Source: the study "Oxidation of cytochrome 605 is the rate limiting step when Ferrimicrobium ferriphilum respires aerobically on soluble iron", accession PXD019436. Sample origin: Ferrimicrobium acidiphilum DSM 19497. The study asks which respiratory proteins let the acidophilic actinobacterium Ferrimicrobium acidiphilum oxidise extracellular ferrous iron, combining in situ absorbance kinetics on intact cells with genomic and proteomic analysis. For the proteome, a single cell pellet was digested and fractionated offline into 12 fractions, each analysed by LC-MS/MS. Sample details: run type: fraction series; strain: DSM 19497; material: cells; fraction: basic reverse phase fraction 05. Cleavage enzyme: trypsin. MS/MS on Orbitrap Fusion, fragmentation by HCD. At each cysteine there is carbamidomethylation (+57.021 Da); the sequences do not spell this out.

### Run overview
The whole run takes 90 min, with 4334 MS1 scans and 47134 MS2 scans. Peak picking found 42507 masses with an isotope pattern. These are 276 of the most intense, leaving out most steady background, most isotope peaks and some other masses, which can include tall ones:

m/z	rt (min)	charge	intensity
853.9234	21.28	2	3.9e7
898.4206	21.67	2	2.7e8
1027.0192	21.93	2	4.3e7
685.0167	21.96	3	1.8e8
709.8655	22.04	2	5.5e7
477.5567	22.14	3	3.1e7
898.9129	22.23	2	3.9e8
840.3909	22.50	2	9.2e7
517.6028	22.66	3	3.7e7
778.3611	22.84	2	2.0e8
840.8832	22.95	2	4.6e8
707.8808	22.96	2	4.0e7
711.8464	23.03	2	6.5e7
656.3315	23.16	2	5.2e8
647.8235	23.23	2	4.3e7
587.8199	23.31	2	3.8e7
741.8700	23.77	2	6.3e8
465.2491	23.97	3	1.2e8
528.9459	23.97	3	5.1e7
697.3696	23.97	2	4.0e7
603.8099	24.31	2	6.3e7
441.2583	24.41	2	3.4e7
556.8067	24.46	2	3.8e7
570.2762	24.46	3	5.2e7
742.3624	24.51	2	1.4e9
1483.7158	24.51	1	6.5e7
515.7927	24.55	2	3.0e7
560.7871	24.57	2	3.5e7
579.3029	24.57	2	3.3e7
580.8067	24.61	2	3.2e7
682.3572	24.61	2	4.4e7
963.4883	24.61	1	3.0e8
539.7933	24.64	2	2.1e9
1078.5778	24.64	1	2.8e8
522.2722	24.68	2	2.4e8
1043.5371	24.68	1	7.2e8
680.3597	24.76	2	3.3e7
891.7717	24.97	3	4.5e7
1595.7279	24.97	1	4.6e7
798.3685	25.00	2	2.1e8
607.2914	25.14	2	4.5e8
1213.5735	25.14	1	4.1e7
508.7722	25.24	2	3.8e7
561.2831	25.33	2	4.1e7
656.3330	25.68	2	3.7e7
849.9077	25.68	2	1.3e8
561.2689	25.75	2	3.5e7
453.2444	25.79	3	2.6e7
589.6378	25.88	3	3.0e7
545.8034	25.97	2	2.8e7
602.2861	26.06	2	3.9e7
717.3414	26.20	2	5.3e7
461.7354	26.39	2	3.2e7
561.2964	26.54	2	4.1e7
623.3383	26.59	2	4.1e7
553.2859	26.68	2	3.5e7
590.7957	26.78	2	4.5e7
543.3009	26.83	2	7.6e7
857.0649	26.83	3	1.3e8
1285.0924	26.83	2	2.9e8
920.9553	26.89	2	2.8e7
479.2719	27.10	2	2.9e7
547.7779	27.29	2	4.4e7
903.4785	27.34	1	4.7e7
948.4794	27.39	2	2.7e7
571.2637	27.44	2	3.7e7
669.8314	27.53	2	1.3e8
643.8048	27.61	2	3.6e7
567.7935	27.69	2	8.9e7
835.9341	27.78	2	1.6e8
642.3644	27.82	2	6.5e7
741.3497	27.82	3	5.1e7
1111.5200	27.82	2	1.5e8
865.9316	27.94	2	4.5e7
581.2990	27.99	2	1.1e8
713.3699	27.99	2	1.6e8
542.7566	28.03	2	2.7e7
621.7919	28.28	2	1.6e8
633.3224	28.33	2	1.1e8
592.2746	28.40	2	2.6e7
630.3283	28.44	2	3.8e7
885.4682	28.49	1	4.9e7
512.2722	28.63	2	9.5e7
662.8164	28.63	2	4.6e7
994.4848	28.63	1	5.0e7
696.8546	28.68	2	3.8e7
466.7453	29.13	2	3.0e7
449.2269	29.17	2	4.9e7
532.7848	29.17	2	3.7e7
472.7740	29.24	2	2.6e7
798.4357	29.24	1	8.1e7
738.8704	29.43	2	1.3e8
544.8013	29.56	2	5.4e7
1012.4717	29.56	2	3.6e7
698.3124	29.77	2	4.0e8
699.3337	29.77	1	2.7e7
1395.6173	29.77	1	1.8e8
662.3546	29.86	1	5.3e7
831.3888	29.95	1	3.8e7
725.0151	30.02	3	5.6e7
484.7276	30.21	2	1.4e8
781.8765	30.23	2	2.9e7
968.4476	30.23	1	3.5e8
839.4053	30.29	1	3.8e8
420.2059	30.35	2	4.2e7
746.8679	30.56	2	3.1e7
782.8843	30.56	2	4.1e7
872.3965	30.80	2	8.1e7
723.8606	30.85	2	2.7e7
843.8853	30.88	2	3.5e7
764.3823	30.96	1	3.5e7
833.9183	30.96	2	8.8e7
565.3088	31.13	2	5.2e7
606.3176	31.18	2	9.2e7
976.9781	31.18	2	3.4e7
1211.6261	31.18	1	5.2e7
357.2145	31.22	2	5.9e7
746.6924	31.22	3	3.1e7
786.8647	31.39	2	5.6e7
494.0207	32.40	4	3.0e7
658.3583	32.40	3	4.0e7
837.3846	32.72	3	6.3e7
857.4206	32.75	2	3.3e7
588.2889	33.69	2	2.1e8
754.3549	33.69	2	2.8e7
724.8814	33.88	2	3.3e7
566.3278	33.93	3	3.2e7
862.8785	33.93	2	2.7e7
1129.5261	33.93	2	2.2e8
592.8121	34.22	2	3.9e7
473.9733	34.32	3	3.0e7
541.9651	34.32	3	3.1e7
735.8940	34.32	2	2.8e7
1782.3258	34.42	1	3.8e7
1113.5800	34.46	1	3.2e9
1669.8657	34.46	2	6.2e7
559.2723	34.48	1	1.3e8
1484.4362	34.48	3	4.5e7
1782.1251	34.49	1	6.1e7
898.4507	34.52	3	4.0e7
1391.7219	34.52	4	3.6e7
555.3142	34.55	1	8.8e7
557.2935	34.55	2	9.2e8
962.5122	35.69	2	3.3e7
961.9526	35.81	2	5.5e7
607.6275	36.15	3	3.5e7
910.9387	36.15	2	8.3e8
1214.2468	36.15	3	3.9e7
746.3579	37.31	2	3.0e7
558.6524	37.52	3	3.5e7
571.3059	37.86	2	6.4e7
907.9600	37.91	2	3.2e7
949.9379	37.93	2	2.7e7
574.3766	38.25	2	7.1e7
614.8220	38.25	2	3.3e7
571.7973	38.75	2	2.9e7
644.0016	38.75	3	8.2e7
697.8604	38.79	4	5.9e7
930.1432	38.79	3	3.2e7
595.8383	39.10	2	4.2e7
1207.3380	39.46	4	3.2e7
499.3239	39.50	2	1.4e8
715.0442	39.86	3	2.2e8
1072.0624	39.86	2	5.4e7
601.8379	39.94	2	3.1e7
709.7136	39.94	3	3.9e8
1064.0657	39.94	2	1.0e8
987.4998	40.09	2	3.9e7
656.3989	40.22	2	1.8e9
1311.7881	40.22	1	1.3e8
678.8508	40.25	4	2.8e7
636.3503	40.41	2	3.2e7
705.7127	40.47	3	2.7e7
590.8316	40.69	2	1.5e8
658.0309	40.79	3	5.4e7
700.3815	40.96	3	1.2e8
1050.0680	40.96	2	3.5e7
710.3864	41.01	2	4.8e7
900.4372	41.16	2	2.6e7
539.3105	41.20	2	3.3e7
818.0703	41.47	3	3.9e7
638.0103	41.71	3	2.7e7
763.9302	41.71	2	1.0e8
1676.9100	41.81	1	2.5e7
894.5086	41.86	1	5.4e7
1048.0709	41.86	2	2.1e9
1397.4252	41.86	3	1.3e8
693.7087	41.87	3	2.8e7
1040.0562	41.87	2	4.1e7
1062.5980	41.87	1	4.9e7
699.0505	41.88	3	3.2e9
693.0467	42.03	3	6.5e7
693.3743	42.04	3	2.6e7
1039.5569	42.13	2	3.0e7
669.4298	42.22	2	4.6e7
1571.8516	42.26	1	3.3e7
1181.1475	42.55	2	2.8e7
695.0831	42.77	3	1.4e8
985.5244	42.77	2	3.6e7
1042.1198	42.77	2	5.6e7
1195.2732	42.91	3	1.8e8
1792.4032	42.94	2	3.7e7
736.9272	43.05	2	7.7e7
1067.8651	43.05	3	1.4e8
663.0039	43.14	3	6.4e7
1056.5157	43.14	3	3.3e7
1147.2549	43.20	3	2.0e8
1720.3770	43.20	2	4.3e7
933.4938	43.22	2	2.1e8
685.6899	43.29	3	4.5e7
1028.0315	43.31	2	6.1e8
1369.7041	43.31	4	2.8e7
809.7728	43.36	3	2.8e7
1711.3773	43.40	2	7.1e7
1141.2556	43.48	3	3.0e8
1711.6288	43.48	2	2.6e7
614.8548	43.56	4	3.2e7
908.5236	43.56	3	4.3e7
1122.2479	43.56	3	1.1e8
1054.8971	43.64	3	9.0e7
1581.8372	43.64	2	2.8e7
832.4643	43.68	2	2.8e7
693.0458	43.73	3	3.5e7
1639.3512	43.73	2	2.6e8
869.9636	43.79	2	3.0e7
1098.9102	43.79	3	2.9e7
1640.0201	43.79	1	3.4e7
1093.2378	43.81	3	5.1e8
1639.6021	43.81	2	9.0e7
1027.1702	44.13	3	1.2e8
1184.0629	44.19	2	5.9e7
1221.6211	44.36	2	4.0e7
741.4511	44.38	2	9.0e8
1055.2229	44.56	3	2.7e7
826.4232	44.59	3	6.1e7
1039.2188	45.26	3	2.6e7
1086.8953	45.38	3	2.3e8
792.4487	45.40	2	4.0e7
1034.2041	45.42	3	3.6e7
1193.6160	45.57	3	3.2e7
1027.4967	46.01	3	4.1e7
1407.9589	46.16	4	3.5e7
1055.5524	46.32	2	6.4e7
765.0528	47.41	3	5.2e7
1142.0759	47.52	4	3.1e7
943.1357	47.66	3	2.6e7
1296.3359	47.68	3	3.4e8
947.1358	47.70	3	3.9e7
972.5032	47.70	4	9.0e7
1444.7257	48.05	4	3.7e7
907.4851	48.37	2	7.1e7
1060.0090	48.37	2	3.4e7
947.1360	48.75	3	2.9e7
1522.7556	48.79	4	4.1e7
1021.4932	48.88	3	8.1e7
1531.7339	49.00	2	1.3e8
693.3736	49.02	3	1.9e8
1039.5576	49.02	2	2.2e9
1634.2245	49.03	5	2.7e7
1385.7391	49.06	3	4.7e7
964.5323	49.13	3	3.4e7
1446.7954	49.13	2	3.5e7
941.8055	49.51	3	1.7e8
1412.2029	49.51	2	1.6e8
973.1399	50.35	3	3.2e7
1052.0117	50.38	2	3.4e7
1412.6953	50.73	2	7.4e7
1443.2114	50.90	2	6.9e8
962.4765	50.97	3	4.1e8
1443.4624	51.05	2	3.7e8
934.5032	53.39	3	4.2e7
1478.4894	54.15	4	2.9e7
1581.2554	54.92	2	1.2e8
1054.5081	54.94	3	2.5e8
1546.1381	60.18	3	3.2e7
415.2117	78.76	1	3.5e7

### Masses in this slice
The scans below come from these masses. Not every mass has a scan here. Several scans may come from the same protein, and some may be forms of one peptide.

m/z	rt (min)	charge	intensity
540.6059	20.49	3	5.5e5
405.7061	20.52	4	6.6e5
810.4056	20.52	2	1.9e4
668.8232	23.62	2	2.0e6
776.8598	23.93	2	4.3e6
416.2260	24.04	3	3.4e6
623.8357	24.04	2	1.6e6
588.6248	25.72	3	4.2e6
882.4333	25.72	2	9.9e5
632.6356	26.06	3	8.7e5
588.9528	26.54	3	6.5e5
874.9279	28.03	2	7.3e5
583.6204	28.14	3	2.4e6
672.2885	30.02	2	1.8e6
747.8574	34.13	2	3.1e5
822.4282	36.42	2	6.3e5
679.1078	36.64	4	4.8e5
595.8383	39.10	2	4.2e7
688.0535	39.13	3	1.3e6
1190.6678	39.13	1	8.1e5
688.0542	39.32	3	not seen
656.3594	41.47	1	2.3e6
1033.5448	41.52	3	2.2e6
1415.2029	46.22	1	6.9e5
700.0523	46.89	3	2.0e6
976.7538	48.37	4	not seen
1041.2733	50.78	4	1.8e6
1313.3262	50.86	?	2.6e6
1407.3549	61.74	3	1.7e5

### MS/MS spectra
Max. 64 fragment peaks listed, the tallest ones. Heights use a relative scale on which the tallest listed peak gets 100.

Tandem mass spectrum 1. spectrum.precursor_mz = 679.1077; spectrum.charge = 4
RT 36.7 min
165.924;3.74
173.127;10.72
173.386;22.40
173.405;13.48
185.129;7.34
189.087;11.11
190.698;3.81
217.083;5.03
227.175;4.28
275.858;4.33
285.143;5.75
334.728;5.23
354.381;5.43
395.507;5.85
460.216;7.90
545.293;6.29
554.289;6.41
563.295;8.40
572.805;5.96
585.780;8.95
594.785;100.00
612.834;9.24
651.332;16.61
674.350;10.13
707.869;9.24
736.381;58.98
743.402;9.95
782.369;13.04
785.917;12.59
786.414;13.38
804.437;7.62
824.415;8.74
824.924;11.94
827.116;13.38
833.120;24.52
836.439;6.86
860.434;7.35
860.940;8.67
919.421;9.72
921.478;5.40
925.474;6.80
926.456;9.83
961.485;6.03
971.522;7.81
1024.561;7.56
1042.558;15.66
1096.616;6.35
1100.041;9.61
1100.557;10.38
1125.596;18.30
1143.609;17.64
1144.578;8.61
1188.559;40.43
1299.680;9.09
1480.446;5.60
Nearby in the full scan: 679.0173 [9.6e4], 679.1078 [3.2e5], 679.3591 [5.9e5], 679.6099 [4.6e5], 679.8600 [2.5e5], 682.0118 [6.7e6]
Possible identities:
  DTSTIRPLSATVGLIPTAHGSGMFQR, 90%
Annotation:
a2	189.087
b2	217.083
internal LI	227.175
y8^2+	460.216
y11-H2O^2+	585.780
y11^2+	594.785
b12-H2O^2+	612.834
y12^2+	651.332
b6	674.350
y13^2+	707.869
y14^2+	736.381
y7	782.369
y15^2+	785.917
y15^2+ M+1	786.414
y24^3+	833.120
y16^2+	836.439
y8	919.421
b9	971.522
b10	1042.558
b11-H2O	1125.596
b11	1143.609
y11	1188.559

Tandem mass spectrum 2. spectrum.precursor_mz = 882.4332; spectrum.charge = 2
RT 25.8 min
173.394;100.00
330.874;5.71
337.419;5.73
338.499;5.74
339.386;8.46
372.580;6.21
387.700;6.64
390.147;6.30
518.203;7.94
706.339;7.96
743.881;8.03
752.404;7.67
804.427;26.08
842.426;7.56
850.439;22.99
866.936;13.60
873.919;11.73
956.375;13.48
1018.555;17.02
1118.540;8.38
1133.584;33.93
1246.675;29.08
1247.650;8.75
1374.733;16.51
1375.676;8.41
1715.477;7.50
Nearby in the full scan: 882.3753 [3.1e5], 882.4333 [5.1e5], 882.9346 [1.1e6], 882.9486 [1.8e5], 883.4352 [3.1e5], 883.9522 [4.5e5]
Possible identities:
  M(ox)NQQLDTLGIEDSKR, 90%
Annotation:
b3	390.147
b4	518.203
y7	804.427
precursor-CH4SO^2+	850.439
precursor-NH3^2+	873.919
y9	1018.555
y10	1133.584
y11	1246.675
y12	1374.733

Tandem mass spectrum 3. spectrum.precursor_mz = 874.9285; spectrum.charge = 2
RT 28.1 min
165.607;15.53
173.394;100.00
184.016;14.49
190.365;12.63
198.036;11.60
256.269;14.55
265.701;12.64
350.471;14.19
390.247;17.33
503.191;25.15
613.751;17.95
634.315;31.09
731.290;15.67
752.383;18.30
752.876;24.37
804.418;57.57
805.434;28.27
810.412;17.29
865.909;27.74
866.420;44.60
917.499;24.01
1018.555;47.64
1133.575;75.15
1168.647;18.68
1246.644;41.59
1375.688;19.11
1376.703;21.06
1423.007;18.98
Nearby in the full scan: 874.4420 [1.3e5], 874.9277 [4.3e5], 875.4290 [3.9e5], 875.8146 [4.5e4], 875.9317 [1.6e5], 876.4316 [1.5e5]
Relative to scan 2, this peptide measures about 15.01 Da lighter. The peaks in common include that scan's y7, y9 and y10. Moved by the same mass: that scan's b4 to 503.191.
Possible identities:
  MNQQ(deam)LDTLGIEDSKR, 85%
  MNQ(deam)QLDTLGIEDSKR, 10%
These differ only in where the modification sits.
Annotation (first sequence):
y3	390.247
b4	503.191
y5	634.315
b6	731.290
y13^2+	752.383
y7	804.418
precursor-H2O^2+	865.909
precursor-NH3^2+	866.420
y8	917.499
y9	1018.555
y10	1133.575
y11	1246.644
y12	1375.688
y12 M+1	1376.703

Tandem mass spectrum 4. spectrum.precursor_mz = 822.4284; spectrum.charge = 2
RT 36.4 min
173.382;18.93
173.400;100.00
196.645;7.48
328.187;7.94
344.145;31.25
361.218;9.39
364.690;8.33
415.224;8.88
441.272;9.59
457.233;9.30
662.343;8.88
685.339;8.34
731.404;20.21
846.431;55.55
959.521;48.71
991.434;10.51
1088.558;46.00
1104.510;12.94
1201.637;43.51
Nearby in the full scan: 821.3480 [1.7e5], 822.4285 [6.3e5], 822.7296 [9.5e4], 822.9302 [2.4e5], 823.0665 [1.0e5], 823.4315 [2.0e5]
Possible identities:
  VEDVLELN(deam)QEISVR, 95%
Annotation:
internal DVL	328.187
b3	344.145
y3	361.218
b6	685.339
y6	731.404
y7	846.431
y8	959.521
y9	1088.558
y10	1201.637

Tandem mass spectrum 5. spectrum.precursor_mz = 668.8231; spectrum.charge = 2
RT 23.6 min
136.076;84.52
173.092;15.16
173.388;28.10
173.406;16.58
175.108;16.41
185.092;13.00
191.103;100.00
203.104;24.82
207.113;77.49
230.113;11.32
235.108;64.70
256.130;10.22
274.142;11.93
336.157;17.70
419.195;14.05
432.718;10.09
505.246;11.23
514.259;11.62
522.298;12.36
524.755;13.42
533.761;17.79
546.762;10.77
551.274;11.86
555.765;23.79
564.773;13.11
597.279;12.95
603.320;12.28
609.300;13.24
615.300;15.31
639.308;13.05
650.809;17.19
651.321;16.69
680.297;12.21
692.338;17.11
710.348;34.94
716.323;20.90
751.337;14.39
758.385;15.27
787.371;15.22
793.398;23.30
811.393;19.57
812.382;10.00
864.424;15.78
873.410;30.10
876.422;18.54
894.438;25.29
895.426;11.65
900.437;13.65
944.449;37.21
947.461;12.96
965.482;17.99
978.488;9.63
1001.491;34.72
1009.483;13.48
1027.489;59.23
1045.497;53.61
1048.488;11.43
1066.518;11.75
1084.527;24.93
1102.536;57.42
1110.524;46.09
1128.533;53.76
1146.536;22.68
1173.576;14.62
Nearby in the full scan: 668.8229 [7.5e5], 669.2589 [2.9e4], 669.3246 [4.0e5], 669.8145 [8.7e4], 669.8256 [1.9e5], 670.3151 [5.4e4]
Possible identities:
  YATTLAHDATTTA, 99%
Annotation:
imm Y	136.076
y2-H2O	173.092
internal TT-CO	175.108
internal TT-H2O	185.092
y2	191.103
internal TT	203.104
a2	207.113
b2	235.108
y3-H2O	274.142
b3	336.157
b4-H2O	419.195
b11-H2O^2+	564.773
b6-H2O	603.320
b12-H2O^2+	615.300
y7	716.323
b7	758.385
b8	873.410
y9	900.437
b9	944.449
y10	1001.491
b10-H2O	1027.489
b10	1045.497
y11-H2O	1084.527
y11	1102.536
b11-H2O	1128.533
b11	1146.536
y12	1173.576

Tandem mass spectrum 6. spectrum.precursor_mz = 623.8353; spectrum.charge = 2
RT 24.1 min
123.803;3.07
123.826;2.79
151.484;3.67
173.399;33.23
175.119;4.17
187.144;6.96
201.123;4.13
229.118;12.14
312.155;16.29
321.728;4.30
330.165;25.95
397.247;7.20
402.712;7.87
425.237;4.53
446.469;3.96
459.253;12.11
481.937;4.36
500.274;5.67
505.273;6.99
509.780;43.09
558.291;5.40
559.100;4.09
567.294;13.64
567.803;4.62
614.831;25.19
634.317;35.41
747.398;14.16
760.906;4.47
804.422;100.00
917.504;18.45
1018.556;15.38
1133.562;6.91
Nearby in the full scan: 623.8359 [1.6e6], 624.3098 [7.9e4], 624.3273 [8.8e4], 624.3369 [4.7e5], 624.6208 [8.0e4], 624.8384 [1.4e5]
Against scan 3, this peptide measures about 502.19 Da lighter. The peaks in common include scan 3's y5, y7, y8, y9 and y10.
Possible identities:
  LDTLGIEDSKR, 99%
Annotation:
y1	175.119
a2	201.123
b2	229.118
b3-H2O	312.155
b3	330.165
y7^2+	402.712
b4-H2O	425.237
y8^2+	459.253
b5	500.274
y4	505.273
y9^2+	509.780
y10-H2O^2+	558.291
y10^2+	567.294
precursor-H2O^2+	614.831
y5	634.317
y6	747.398
y7	804.422
y8	917.504
y9	1018.556
y10	1133.562

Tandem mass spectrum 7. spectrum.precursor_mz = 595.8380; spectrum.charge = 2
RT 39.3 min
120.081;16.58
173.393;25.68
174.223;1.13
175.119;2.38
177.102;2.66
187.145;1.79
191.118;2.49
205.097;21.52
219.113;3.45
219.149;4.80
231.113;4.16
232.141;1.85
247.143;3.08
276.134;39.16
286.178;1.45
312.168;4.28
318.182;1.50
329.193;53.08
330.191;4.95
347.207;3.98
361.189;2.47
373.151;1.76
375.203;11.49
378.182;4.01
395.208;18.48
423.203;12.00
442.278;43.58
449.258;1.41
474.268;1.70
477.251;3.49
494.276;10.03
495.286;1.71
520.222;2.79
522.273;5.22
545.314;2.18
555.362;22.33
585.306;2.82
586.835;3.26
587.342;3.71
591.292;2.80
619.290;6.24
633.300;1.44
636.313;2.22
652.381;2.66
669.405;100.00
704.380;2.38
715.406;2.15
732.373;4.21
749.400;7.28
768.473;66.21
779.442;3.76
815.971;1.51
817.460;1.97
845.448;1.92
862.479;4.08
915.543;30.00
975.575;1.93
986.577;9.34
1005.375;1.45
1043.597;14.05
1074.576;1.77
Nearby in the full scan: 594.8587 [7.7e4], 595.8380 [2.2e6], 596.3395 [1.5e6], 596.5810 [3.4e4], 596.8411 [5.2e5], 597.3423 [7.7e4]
Possible identities:
  FGAFVNILPGR, 99%
Annotation:
imm F	120.081
y1	175.119
a2	177.102
internal AF-CO	191.118
b2	205.097
internal AF	219.113
internal FV-CO	219.149
y2	232.141
internal FV	247.143
b3	276.134
y3-NH3	312.168
internal AFV	318.182
y3	329.193
internal FVN	361.189
internal GAFV	375.203
a4	395.208
b4	423.203
y4	442.278
internal FVNI	474.268
a5	494.276
b5	522.273
y5	555.362
precursor-H2O^2+	586.835
precursor-H2O^2+ M+1	587.342
b6-NH3	619.290
b6	636.313
y6-NH3	652.381
y6	669.405
b7-NH3	732.373
b7	749.400
y7	768.473
b8	862.479
y8	915.543
y9	986.577
y10	1043.597

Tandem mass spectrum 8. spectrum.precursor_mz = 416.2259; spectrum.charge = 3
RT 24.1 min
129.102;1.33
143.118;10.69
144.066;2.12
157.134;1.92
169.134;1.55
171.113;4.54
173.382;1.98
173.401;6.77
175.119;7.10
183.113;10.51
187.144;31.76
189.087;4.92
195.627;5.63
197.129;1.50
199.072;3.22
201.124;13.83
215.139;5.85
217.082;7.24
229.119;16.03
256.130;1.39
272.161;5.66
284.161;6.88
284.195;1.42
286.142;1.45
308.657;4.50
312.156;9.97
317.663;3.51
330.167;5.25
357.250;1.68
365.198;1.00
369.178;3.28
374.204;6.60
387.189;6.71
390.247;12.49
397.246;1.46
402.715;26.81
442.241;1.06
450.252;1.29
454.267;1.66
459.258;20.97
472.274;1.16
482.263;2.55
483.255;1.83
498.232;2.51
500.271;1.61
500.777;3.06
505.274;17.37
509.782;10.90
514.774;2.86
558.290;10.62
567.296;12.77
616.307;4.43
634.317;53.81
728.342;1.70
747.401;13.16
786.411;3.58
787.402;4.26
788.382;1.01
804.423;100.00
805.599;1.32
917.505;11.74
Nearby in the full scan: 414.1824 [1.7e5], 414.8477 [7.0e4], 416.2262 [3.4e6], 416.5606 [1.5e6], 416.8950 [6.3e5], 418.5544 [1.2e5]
The same neutral mass as scan 6, at another charge and at about the same time. Shared peaks include scan 6's y5, y6, y7, y7^2+, y8, y8^2+, y9^2+ and y10^2+.
Possible identities:
  LDTLGIEDSKR, 99%
Annotation:
internal LG-CO	143.118
internal LG	171.113
y1	175.119
internal TL-CO	187.144
internal DT-CO	189.087
y3^2+	195.627
internal TL-H2O	197.129
internal DT-H2O	199.072
a2	201.124
internal TL	215.139
internal DT	217.082
b2	229.119
internal TLG	272.161
internal LGI	284.195
y5-H2O^2+	308.657
b3-H2O	312.156
y5^2+	317.663
b3	330.167
y6-H2O^2+	365.198
y6^2+	374.204
internal DTLG	387.189
y3	390.247
y7^2+	402.715
y8-H2O^2+	450.252
y8^2+	459.258
a5	472.274
b5-H2O	482.263
b5	500.271
y9-H2O^2+	500.777
y4	505.274
y9^2+	509.782
y10-H2O^2+	558.290
y10^2+	567.296
y5-H2O	616.307
y5	634.317
y6	747.401
y7-H2O	786.411
y7-NH3	787.402
y7	804.423
y8	917.505

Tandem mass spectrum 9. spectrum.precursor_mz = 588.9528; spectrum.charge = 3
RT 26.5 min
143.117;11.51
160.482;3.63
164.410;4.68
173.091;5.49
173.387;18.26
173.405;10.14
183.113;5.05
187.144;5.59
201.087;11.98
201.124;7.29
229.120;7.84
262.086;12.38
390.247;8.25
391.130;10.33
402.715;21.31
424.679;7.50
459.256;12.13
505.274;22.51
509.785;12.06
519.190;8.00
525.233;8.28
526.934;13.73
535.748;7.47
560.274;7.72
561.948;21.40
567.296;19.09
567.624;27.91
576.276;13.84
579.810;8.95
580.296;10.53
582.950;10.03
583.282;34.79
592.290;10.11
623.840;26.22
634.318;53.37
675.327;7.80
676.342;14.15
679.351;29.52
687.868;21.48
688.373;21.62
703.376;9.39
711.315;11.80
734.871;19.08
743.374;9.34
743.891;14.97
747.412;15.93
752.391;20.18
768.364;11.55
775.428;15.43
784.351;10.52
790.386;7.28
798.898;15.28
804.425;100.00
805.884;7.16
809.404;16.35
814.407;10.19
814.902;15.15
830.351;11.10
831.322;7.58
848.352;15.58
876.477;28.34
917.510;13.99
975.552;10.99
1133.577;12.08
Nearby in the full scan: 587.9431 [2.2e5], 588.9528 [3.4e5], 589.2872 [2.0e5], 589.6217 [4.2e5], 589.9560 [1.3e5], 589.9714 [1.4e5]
Against scan 2, this peptide measures about 0.98 Da heavier. The peaks in common include scan 2's y7 and y10. Moved by the same mass: scan 2's b3 to 391.130, b4 to 519.190.
Possible identities:
  M(ox)NQ(deam)QLDTLGIEDSKR, 98%
Annotation:
internal LD-CO	201.124
internal LD	229.120
b2	262.086
y3	390.247
b3	391.130
y7^2+	402.715
y8^2+	459.256
y4	505.274
y9^2+	509.785
b4	519.190
y10^2+	567.296
precursor-CH4SO^3+	567.624
precursor-H2O^3+	582.950
precursor-NH3^3+	583.282
y11^2+	623.840
y5	634.318
y12-NH3^2+	679.351
y12^2+	687.868
y12^2+ M+1	688.373
y6	747.412
y13^2+	752.391
b7-CH4SO	784.351
y7	804.425
y14^2+	809.404
b7-NH3	831.322
b7	848.352
y8	917.510
y10	1133.577

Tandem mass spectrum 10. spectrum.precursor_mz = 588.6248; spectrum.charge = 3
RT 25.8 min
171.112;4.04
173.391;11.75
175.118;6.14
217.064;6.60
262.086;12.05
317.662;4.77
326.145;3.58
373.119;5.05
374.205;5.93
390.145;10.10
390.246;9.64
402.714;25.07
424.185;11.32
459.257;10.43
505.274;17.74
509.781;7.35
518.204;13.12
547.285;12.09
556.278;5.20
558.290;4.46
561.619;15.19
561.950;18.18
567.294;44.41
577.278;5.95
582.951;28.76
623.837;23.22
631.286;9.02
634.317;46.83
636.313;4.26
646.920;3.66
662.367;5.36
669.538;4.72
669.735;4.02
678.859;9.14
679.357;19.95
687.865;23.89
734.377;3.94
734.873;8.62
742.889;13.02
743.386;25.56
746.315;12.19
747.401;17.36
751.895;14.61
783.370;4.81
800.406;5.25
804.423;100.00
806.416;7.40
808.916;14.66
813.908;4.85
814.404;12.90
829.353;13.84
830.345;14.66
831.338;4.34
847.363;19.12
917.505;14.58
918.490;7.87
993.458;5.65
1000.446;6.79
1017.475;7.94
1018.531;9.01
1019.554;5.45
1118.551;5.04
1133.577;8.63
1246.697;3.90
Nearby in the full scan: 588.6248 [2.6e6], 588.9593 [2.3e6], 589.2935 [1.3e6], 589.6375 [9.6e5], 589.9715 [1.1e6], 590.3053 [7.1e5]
The same neutral mass as scan 2, in a different charge state and at about the same time. Shared peaks include scan 2's b3, b4, y7 and y10.
Possible identities:
  M(ox)NQQLDTLGIEDSKR, 99%
Annotation:
internal LG	171.112
y1	175.118
b2	262.086
y5^2+	317.662
b3-CH4SO	326.145
b3-NH3	373.119
y6^2+	374.205
b3	390.145
y3	390.246
y7^2+	402.714
y8^2+	459.257
y4	505.274
y9^2+	509.781
b4	518.204
y10-H2O^2+	558.290
y10^2+	567.294
precursor-NH3^3+	582.951
y11^2+	623.837
b5	631.286
y5	634.317
y12-H2O^2+	678.859
y12-NH3^2+	679.357
y12^2+	687.865
y13-H2O^2+	742.889
y13-NH3^2+	743.386
b6	746.315
y6	747.401
y13^2+	751.895
b7-CH4SO	783.370
y14-NH3^2+	800.406
y7	804.423
y14^2+	808.916
b7-H2O	829.353
b7	847.363
y8	917.505
b9-NH3	1000.446
b9	1017.475
y10	1133.577

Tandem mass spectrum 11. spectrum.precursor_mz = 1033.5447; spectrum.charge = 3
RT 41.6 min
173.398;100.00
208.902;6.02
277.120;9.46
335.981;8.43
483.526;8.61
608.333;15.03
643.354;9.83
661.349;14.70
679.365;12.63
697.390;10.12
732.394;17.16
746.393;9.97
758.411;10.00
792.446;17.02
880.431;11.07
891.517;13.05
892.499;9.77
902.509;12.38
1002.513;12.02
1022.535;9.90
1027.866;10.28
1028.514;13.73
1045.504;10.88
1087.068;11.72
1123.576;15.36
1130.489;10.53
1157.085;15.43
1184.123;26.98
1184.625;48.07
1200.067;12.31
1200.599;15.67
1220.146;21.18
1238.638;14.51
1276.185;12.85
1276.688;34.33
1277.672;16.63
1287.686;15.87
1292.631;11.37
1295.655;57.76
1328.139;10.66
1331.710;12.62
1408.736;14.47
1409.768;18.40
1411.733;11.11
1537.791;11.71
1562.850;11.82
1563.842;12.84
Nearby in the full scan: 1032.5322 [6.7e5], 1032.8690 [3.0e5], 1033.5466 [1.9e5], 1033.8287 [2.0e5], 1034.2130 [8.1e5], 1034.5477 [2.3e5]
Possible identities:
  FETGLLAPQAHGAVVAQLGDTMVLATATTSK, 90%
Annotation:
b2	277.120
y6	608.333
b6-H2O	643.354
b6	661.349
y7	679.365
b7	732.394
b15^2+	746.393
y8	792.446
y9	891.517
b18^2+	902.509
y10	1022.535
precursor-NH3^3+	1027.866
y24^2+	1184.123
y24^2+ M+1	1184.625
y12	1238.638
y26^2+	1276.185
y26^2+ M+1	1276.688
b26-H2O^2+	1287.686
y13	1295.655
y14	1408.736
y29^2+	1411.733
b16	1562.850
b16 M+1	1563.842

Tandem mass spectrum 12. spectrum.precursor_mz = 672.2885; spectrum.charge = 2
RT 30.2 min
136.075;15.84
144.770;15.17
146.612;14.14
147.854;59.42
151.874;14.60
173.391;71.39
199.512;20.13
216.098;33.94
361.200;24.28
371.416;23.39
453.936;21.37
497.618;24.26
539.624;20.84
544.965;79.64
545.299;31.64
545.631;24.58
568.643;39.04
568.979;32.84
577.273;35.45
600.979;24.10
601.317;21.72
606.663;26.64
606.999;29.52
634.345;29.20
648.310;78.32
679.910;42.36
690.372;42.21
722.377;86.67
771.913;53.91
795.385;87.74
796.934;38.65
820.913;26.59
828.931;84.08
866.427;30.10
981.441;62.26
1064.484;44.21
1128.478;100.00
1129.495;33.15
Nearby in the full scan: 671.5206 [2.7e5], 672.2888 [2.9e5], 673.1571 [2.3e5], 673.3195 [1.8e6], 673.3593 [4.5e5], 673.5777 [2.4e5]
Possible identities:
  SQM(ox)DAFASEWR, 99%
Annotation:
b2	216.098
y2	361.200
y4	577.273
y5	648.310
y6	795.385
y8	981.441
y9-CH4SO	1064.484
y9	1128.478

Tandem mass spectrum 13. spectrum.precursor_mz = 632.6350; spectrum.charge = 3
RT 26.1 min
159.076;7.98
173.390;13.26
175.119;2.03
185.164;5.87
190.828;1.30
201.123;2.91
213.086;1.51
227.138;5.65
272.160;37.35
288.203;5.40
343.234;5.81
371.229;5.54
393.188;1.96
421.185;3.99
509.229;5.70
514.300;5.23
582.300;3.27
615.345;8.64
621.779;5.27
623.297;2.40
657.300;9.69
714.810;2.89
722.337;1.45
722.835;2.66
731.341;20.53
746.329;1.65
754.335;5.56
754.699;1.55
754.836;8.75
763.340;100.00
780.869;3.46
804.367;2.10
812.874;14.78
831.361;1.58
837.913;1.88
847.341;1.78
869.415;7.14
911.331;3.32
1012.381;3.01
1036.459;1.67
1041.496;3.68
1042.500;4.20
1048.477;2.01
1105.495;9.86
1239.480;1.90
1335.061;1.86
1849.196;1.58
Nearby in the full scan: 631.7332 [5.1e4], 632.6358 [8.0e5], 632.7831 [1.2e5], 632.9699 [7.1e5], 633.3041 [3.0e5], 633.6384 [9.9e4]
Possible identities:
  SALVPDAHGGNM(ox)DTPELR, 99%
Annotation:
b2	159.076
y1	175.119
internal PD	213.086
b3	272.160
y2	288.203
a4	343.234
b4	371.229
internal PDAH	421.185
y4	514.300
y5	615.345
y11^2+	621.779
y12^2+	657.300
y13^2+	714.810
y14-CH4SO^2+	731.341
y14-H2O^2+	754.335
y14-H2O^2+ M+1	754.836
y14^2+	763.340
y15-CH4SO^2+	780.869
y15-NH3^2+	804.367
y15^2+	812.874
y16^2+	869.415
y10-CH4SO	1041.496
y10-CH4SO M+1	1042.500
y9	1048.477
y10	1105.495

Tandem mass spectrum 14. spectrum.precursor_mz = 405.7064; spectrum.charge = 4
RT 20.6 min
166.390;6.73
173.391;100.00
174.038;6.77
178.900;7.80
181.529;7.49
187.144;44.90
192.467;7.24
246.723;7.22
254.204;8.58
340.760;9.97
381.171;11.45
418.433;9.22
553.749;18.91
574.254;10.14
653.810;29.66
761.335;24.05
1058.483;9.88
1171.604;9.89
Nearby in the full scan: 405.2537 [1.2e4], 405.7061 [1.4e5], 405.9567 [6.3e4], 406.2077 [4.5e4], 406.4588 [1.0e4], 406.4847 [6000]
Possible identities:
  TIVSIHAHPDDEASK, 60%
Annotation:
a2	187.144
y7^2+	381.171
y10^2+	553.749
y12^2+	653.810
y7	761.335

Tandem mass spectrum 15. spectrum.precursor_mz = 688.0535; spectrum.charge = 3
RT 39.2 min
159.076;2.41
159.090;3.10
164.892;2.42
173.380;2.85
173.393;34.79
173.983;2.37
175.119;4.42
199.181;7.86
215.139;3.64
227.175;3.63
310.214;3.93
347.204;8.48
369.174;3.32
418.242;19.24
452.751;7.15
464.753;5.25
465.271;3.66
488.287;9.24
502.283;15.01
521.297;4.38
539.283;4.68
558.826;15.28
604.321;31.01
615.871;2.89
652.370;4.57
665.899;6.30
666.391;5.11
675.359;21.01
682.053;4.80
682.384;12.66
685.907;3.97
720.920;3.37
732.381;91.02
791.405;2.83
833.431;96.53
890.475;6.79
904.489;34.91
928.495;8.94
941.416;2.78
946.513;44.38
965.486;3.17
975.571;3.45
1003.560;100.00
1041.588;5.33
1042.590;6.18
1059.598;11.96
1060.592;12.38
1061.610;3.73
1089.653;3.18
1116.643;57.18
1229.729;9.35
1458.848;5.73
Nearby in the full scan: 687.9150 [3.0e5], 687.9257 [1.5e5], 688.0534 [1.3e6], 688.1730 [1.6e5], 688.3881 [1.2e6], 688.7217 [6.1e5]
Possible identities:
  LITHPGVDAVILTGAWATAR, 99%
Annotation:
internal TG	159.076
imm W	159.090
y1	175.119
a2	199.181
internal IT	215.139
b2	227.175
b3-H2O	310.214
y3	347.204
y4	418.242
b9^2+	452.751
y9-H2O^2+	464.753
b10^2+	502.283
y10-H2O^2+	521.297
internal PGVDAV	539.283
b11^2+	558.826
y5	604.321
y6	675.359
precursor-H2O^3+	682.053
precursor-NH3^3+	682.384
b15-H2O^2+	720.920
y7	732.381
y8	833.431
b9	904.489
y9-H2O	928.495
y9	946.513
a10	975.571
b10	1003.560
y10-H2O	1041.588
y10-H2O M+1	1042.590
y10	1059.598
y10 M+1	1060.592
b11	1116.643
b12	1229.729

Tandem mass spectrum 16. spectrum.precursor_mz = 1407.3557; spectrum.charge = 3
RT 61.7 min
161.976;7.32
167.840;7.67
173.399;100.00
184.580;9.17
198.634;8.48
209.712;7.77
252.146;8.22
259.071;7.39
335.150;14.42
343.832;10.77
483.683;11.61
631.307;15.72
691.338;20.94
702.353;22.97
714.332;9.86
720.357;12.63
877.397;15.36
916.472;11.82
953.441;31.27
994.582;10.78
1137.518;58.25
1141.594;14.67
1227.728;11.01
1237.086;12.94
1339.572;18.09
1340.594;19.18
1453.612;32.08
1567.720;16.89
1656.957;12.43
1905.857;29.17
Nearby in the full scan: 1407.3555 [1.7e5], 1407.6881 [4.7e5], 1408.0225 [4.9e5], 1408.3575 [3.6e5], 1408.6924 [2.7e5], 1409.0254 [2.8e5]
Possible identities:
  SVSDIFAPVAGVIAEVNEQLSSTPELLNSDPYGEGWICR, 60%
Annotation:
y2	335.150
b6-H2O	631.307
y5	691.338
b7-H2O	702.353
b7	720.357
y7	877.397
b9	916.472
y16^2+	953.441
y9	1137.518
y11	1339.572
y12	1453.612
y16	1905.857

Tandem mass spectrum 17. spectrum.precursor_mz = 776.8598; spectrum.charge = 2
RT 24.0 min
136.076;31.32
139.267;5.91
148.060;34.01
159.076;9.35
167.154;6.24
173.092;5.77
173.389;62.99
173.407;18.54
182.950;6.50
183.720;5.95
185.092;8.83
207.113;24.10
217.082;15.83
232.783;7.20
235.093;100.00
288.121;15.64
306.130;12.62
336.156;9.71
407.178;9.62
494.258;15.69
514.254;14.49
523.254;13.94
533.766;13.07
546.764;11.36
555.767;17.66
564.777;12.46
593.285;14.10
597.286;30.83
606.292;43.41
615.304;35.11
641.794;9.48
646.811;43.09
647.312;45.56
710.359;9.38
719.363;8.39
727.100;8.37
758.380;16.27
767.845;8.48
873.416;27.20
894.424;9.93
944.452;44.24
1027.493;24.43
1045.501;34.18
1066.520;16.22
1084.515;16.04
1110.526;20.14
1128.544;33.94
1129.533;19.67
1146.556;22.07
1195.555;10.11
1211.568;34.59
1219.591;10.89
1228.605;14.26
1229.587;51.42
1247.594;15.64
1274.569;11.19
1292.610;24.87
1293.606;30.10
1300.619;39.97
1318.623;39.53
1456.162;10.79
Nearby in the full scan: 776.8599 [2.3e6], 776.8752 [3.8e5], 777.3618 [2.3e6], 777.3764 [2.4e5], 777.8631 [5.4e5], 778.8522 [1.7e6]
Compared with scan 5, the neutral mass is about 216.07 Da heavier. Shared peaks include that scan's b3, b7, b8, b9, b10 and b11. Shifted by that mass: scan 5's y2 to 407.178 (y4 here).
Possible identities:
  YATTLAHDATTTASE, 99%
Annotation:
imm Y	136.076
y1	148.060
internal AS	159.076
internal AT	173.092
a2	207.113
y2-H2O	217.082
y2	235.093
y3-H2O	288.121
y3	306.130
b3	336.156
y4	407.178
b10-H2O^2+	514.254
b10^2+	523.254
b11-H2O^2+	564.777
b12-H2O^2+	615.304
b7	758.380
precursor-H2O^2+	767.845
b8	873.416
b9	944.452
b10-H2O	1027.493
b10	1045.501
b11-H2O	1128.544
b11	1146.556
a12	1219.591
b12-H2O	1229.587
b12	1247.594
b13-H2O	1300.619
b13	1318.623

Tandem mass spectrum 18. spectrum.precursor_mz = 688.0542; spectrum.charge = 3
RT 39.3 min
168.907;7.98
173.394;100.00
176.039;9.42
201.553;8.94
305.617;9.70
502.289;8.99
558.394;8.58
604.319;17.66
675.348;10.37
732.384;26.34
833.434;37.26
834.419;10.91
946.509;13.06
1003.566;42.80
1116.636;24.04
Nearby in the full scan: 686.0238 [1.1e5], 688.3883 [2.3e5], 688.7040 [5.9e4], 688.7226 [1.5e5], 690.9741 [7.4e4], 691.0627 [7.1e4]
The same precursor as scan 15 and at about the same time. Shared peaks include that scan's b10, b10^2+, b11, y5, y6, y7, y8 and y9.
Possible identities:
  LITHPGVDAVILTGAWATAR, 90%
Annotation:
b10^2+	502.289
y5	604.319
y6	675.348
y7	732.384
y8	833.434
y9	946.509
b10	1003.566
b11	1116.636

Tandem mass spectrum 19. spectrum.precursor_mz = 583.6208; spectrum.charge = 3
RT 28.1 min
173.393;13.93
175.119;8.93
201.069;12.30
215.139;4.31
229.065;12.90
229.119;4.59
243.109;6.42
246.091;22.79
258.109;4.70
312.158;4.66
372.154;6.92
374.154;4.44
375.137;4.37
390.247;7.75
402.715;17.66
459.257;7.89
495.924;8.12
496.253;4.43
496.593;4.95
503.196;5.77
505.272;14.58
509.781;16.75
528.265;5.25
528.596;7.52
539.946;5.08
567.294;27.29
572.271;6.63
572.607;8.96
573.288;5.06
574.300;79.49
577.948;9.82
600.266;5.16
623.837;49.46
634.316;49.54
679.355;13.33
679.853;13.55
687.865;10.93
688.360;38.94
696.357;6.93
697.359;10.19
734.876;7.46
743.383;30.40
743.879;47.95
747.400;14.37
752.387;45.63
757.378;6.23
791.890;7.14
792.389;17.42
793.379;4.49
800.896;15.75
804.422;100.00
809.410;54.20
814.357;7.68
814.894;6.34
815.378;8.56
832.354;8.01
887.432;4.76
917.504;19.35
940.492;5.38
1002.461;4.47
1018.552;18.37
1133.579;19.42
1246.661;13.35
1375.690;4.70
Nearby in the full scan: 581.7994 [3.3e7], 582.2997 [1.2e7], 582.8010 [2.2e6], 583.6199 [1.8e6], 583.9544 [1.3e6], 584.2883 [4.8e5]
The same neutral mass as scan 3, in a different charge state and at about the same time. A modification may sit on another residue here, which would move the fragments between the two sites. The peaks in common include that scan's y3, y5, y7, y8, y9, y10, y11 and y13^2+.
Possible identities:
  MNQ(deam)QLDTLGIEDSKR, 50%
  MNQQ(deam)LDTLGIEDSKR, 50%
These differ only in where the modification sits.
Annotation (first sequence):
y1	175.119
internal TL	215.139
b2-NH3	229.065
internal LD	229.119
b2	246.091
internal Q(deam)Q	258.109
internal NQ(deam)Q	372.154
b3	375.137
y3	390.247
y7^2+	402.715
y8^2+	459.257
b4	503.196
y4	505.272
y9^2+	509.781
y14^3+	539.946
y10^2+	567.294
precursor-NH3^3+	577.948
y11^2+	623.837
y5	634.316
y12-NH3^2+	679.355
y12-NH3^2+ M+1	679.853
y12^2+	687.865
y13-H2O^2+	743.383
y13-NH3^2+	743.879
y6	747.400
y13^2+	752.387
y14-NH3^2+	800.896
y7	804.422
y14^2+	809.410
b7	832.354
y8	917.504
b9	1002.461
y9	1018.552
y10	1133.579
y11	1246.661

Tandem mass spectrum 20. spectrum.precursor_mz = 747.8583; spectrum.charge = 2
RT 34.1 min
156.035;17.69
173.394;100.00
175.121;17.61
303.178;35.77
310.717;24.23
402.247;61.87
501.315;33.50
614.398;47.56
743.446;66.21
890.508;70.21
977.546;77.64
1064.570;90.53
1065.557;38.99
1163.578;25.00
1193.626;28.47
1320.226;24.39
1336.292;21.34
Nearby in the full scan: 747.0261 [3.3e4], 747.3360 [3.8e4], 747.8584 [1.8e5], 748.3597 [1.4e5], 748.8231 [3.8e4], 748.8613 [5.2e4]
Possible identities:
  EGDESSFELVVAGR, 99%
Annotation:
y1	175.121
y3	303.178
y4	402.247
y5	501.315
y6	614.398
y7	743.446
y8	890.508
y9	977.546
y10	1064.570
y11	1193.626

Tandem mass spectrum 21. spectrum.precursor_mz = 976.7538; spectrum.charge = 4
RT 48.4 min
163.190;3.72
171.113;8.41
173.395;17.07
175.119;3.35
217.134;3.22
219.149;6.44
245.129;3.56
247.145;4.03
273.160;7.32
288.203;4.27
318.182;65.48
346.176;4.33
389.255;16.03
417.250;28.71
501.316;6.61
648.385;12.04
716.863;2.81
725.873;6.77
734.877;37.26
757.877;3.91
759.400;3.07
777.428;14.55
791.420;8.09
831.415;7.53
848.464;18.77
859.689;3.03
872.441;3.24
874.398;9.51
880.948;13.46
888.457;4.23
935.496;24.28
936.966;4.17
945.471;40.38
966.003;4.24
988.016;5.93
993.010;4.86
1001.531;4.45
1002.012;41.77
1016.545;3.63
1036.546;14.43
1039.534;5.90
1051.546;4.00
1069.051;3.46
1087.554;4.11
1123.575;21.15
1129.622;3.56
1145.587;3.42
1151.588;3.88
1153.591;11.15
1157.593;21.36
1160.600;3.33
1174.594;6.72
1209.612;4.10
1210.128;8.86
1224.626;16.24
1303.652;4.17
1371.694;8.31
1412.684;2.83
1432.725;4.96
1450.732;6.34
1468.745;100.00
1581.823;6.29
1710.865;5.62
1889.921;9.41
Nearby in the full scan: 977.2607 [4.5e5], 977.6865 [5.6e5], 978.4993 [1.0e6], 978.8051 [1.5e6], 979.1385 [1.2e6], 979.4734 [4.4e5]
Possible identities: unassigned

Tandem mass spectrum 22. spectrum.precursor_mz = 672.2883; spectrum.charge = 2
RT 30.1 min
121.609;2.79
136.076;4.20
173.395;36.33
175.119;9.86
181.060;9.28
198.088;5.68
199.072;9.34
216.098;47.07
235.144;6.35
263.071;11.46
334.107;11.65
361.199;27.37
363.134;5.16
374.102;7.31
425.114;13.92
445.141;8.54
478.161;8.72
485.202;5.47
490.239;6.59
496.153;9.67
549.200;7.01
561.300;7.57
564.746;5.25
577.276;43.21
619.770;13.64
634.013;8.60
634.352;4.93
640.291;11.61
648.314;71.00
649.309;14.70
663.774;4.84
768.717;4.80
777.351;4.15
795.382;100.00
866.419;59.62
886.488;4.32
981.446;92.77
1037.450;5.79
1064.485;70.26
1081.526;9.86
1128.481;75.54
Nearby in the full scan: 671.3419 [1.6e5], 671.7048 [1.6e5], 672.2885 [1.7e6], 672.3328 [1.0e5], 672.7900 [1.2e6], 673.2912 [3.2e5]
Same precursor as scan 12 and at about the same time. The peaks in common include that scan's b2, y2, y4, y5, y6, y8 and y9.
Possible identities:
  SQM(ox)DAFASEWR, 99%
Annotation:
y1	175.119
b2-H2O	198.088
b2-NH3	199.072
b2	216.098
internal M(ox)D	263.071
internal M(ox)DA	334.107
y2	361.199
b3	363.134
b4	478.161
b5-CH4SO	485.202
y3	490.239
b5	549.200
y9^2+	564.746
y4	577.276
y10-H2O^2+	619.770
precursor-CH4SO^2+	640.291
y5	648.314
precursor-NH3^2+	663.774
y6	795.382
y7	866.419
y8	981.446
y9-CH4SO	1064.485
y9	1128.481

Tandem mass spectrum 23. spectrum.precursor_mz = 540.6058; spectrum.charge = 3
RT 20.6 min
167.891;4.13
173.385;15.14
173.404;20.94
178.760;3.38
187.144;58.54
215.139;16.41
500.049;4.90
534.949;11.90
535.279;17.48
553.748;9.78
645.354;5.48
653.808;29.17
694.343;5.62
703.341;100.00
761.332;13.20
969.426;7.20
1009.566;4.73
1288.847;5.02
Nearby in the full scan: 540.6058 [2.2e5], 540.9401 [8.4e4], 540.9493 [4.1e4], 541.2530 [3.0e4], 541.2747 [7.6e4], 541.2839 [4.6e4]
Possible identities:
  TIVSIHAHPDDEASK, 90%
Annotation:
a2	187.144
b2	215.139
y10^2+	553.748
y12^2+	653.808
y13^2+	703.341
y7	761.332
y9	969.426

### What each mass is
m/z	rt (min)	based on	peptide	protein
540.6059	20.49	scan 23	TIVSIHAHPDDEASK	mca1
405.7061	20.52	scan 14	TIVSIHAHPDDEASK (uncertain)	mca1, if the peptide is right
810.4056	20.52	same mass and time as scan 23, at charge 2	TIVSIHAHPDDEASK	mca1
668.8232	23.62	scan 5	YATTLAHDATTTA	DUF948 domain-containing protein (A0A0D8FXP8)
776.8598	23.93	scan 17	YATTLAHDATTTASE	DUF948 domain-containing protein (A0A0D8FXP8)
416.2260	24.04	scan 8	LDTLGIEDSKR	pnp
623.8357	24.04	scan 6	LDTLGIEDSKR	pnp
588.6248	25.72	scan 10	M(ox)NQQLDTLGIEDSKR	pnp
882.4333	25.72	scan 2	M(ox)NQQLDTLGIEDSKR	pnp
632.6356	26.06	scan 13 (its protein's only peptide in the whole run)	SALVPDAHGGNM(ox)DTPELR	Acetamidase/formamidase family protein (A0A0D8FTY4) (rests on one peptide)
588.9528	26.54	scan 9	M(ox)NQ(deam)QLDTLGIEDSKR	pnp
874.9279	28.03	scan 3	MNQQ(deam)LDTLGIEDSKR (site uncertain)	pnp
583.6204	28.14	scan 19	MNQ(deam)QLDTLGIEDSKR (site uncertain)	pnp
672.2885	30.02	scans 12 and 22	SQM(ox)DAFASEWR	DUF948 domain-containing protein (A0A0D8FXP8)
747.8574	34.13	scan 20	EGDESSFELVVAGR	pnp
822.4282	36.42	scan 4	VEDVLELN(deam)QEISVR	pnp
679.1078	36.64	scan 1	DTSTIRPLSATVGLIPTAHGSGMFQR	pnp
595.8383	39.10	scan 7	FGAFVNILPGR	pnp
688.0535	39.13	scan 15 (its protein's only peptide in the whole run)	LITHPGVDAVILTGAWATAR	rocA1 (rests on one peptide)
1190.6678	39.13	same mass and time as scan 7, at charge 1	FGAFVNILPGR	pnp
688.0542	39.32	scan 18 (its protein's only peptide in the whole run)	LITHPGVDAVILTGAWATAR	rocA1 (rests on one peptide)
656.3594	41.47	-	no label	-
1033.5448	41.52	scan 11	FETGLLAPQAHGAVVAQLGDTMVLATATTSK	pnp
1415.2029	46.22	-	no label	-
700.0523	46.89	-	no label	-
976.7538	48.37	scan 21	no label	-
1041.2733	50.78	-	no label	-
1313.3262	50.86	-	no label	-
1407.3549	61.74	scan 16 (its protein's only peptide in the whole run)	SVSDIFAPVAGVIAEVNEQLSSTPELLNSDPYGEGWICR (uncertain)	gcvH1, if the peptide is right (rests on one peptide)

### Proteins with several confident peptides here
- Scans 1, 2, 3, 4, 6, 7, 8, 9, 10, 11, 19 and 20: 7 peptides of Polyribonucleotide nucleotidyltransferase (pnp, A0A0D8FYI0). These scans cover residues 19-49, 171-184, 341-366, 382-396, 661-671 and 689-702 of its 768 residues.
- Scans 5, 12, 17 and 22: 3 peptides of DUF948 domain-containing protein (FEAC_02930, A0A0D8FXP8). These scans cover residues 29-39 and 48-62 of its 117 residues.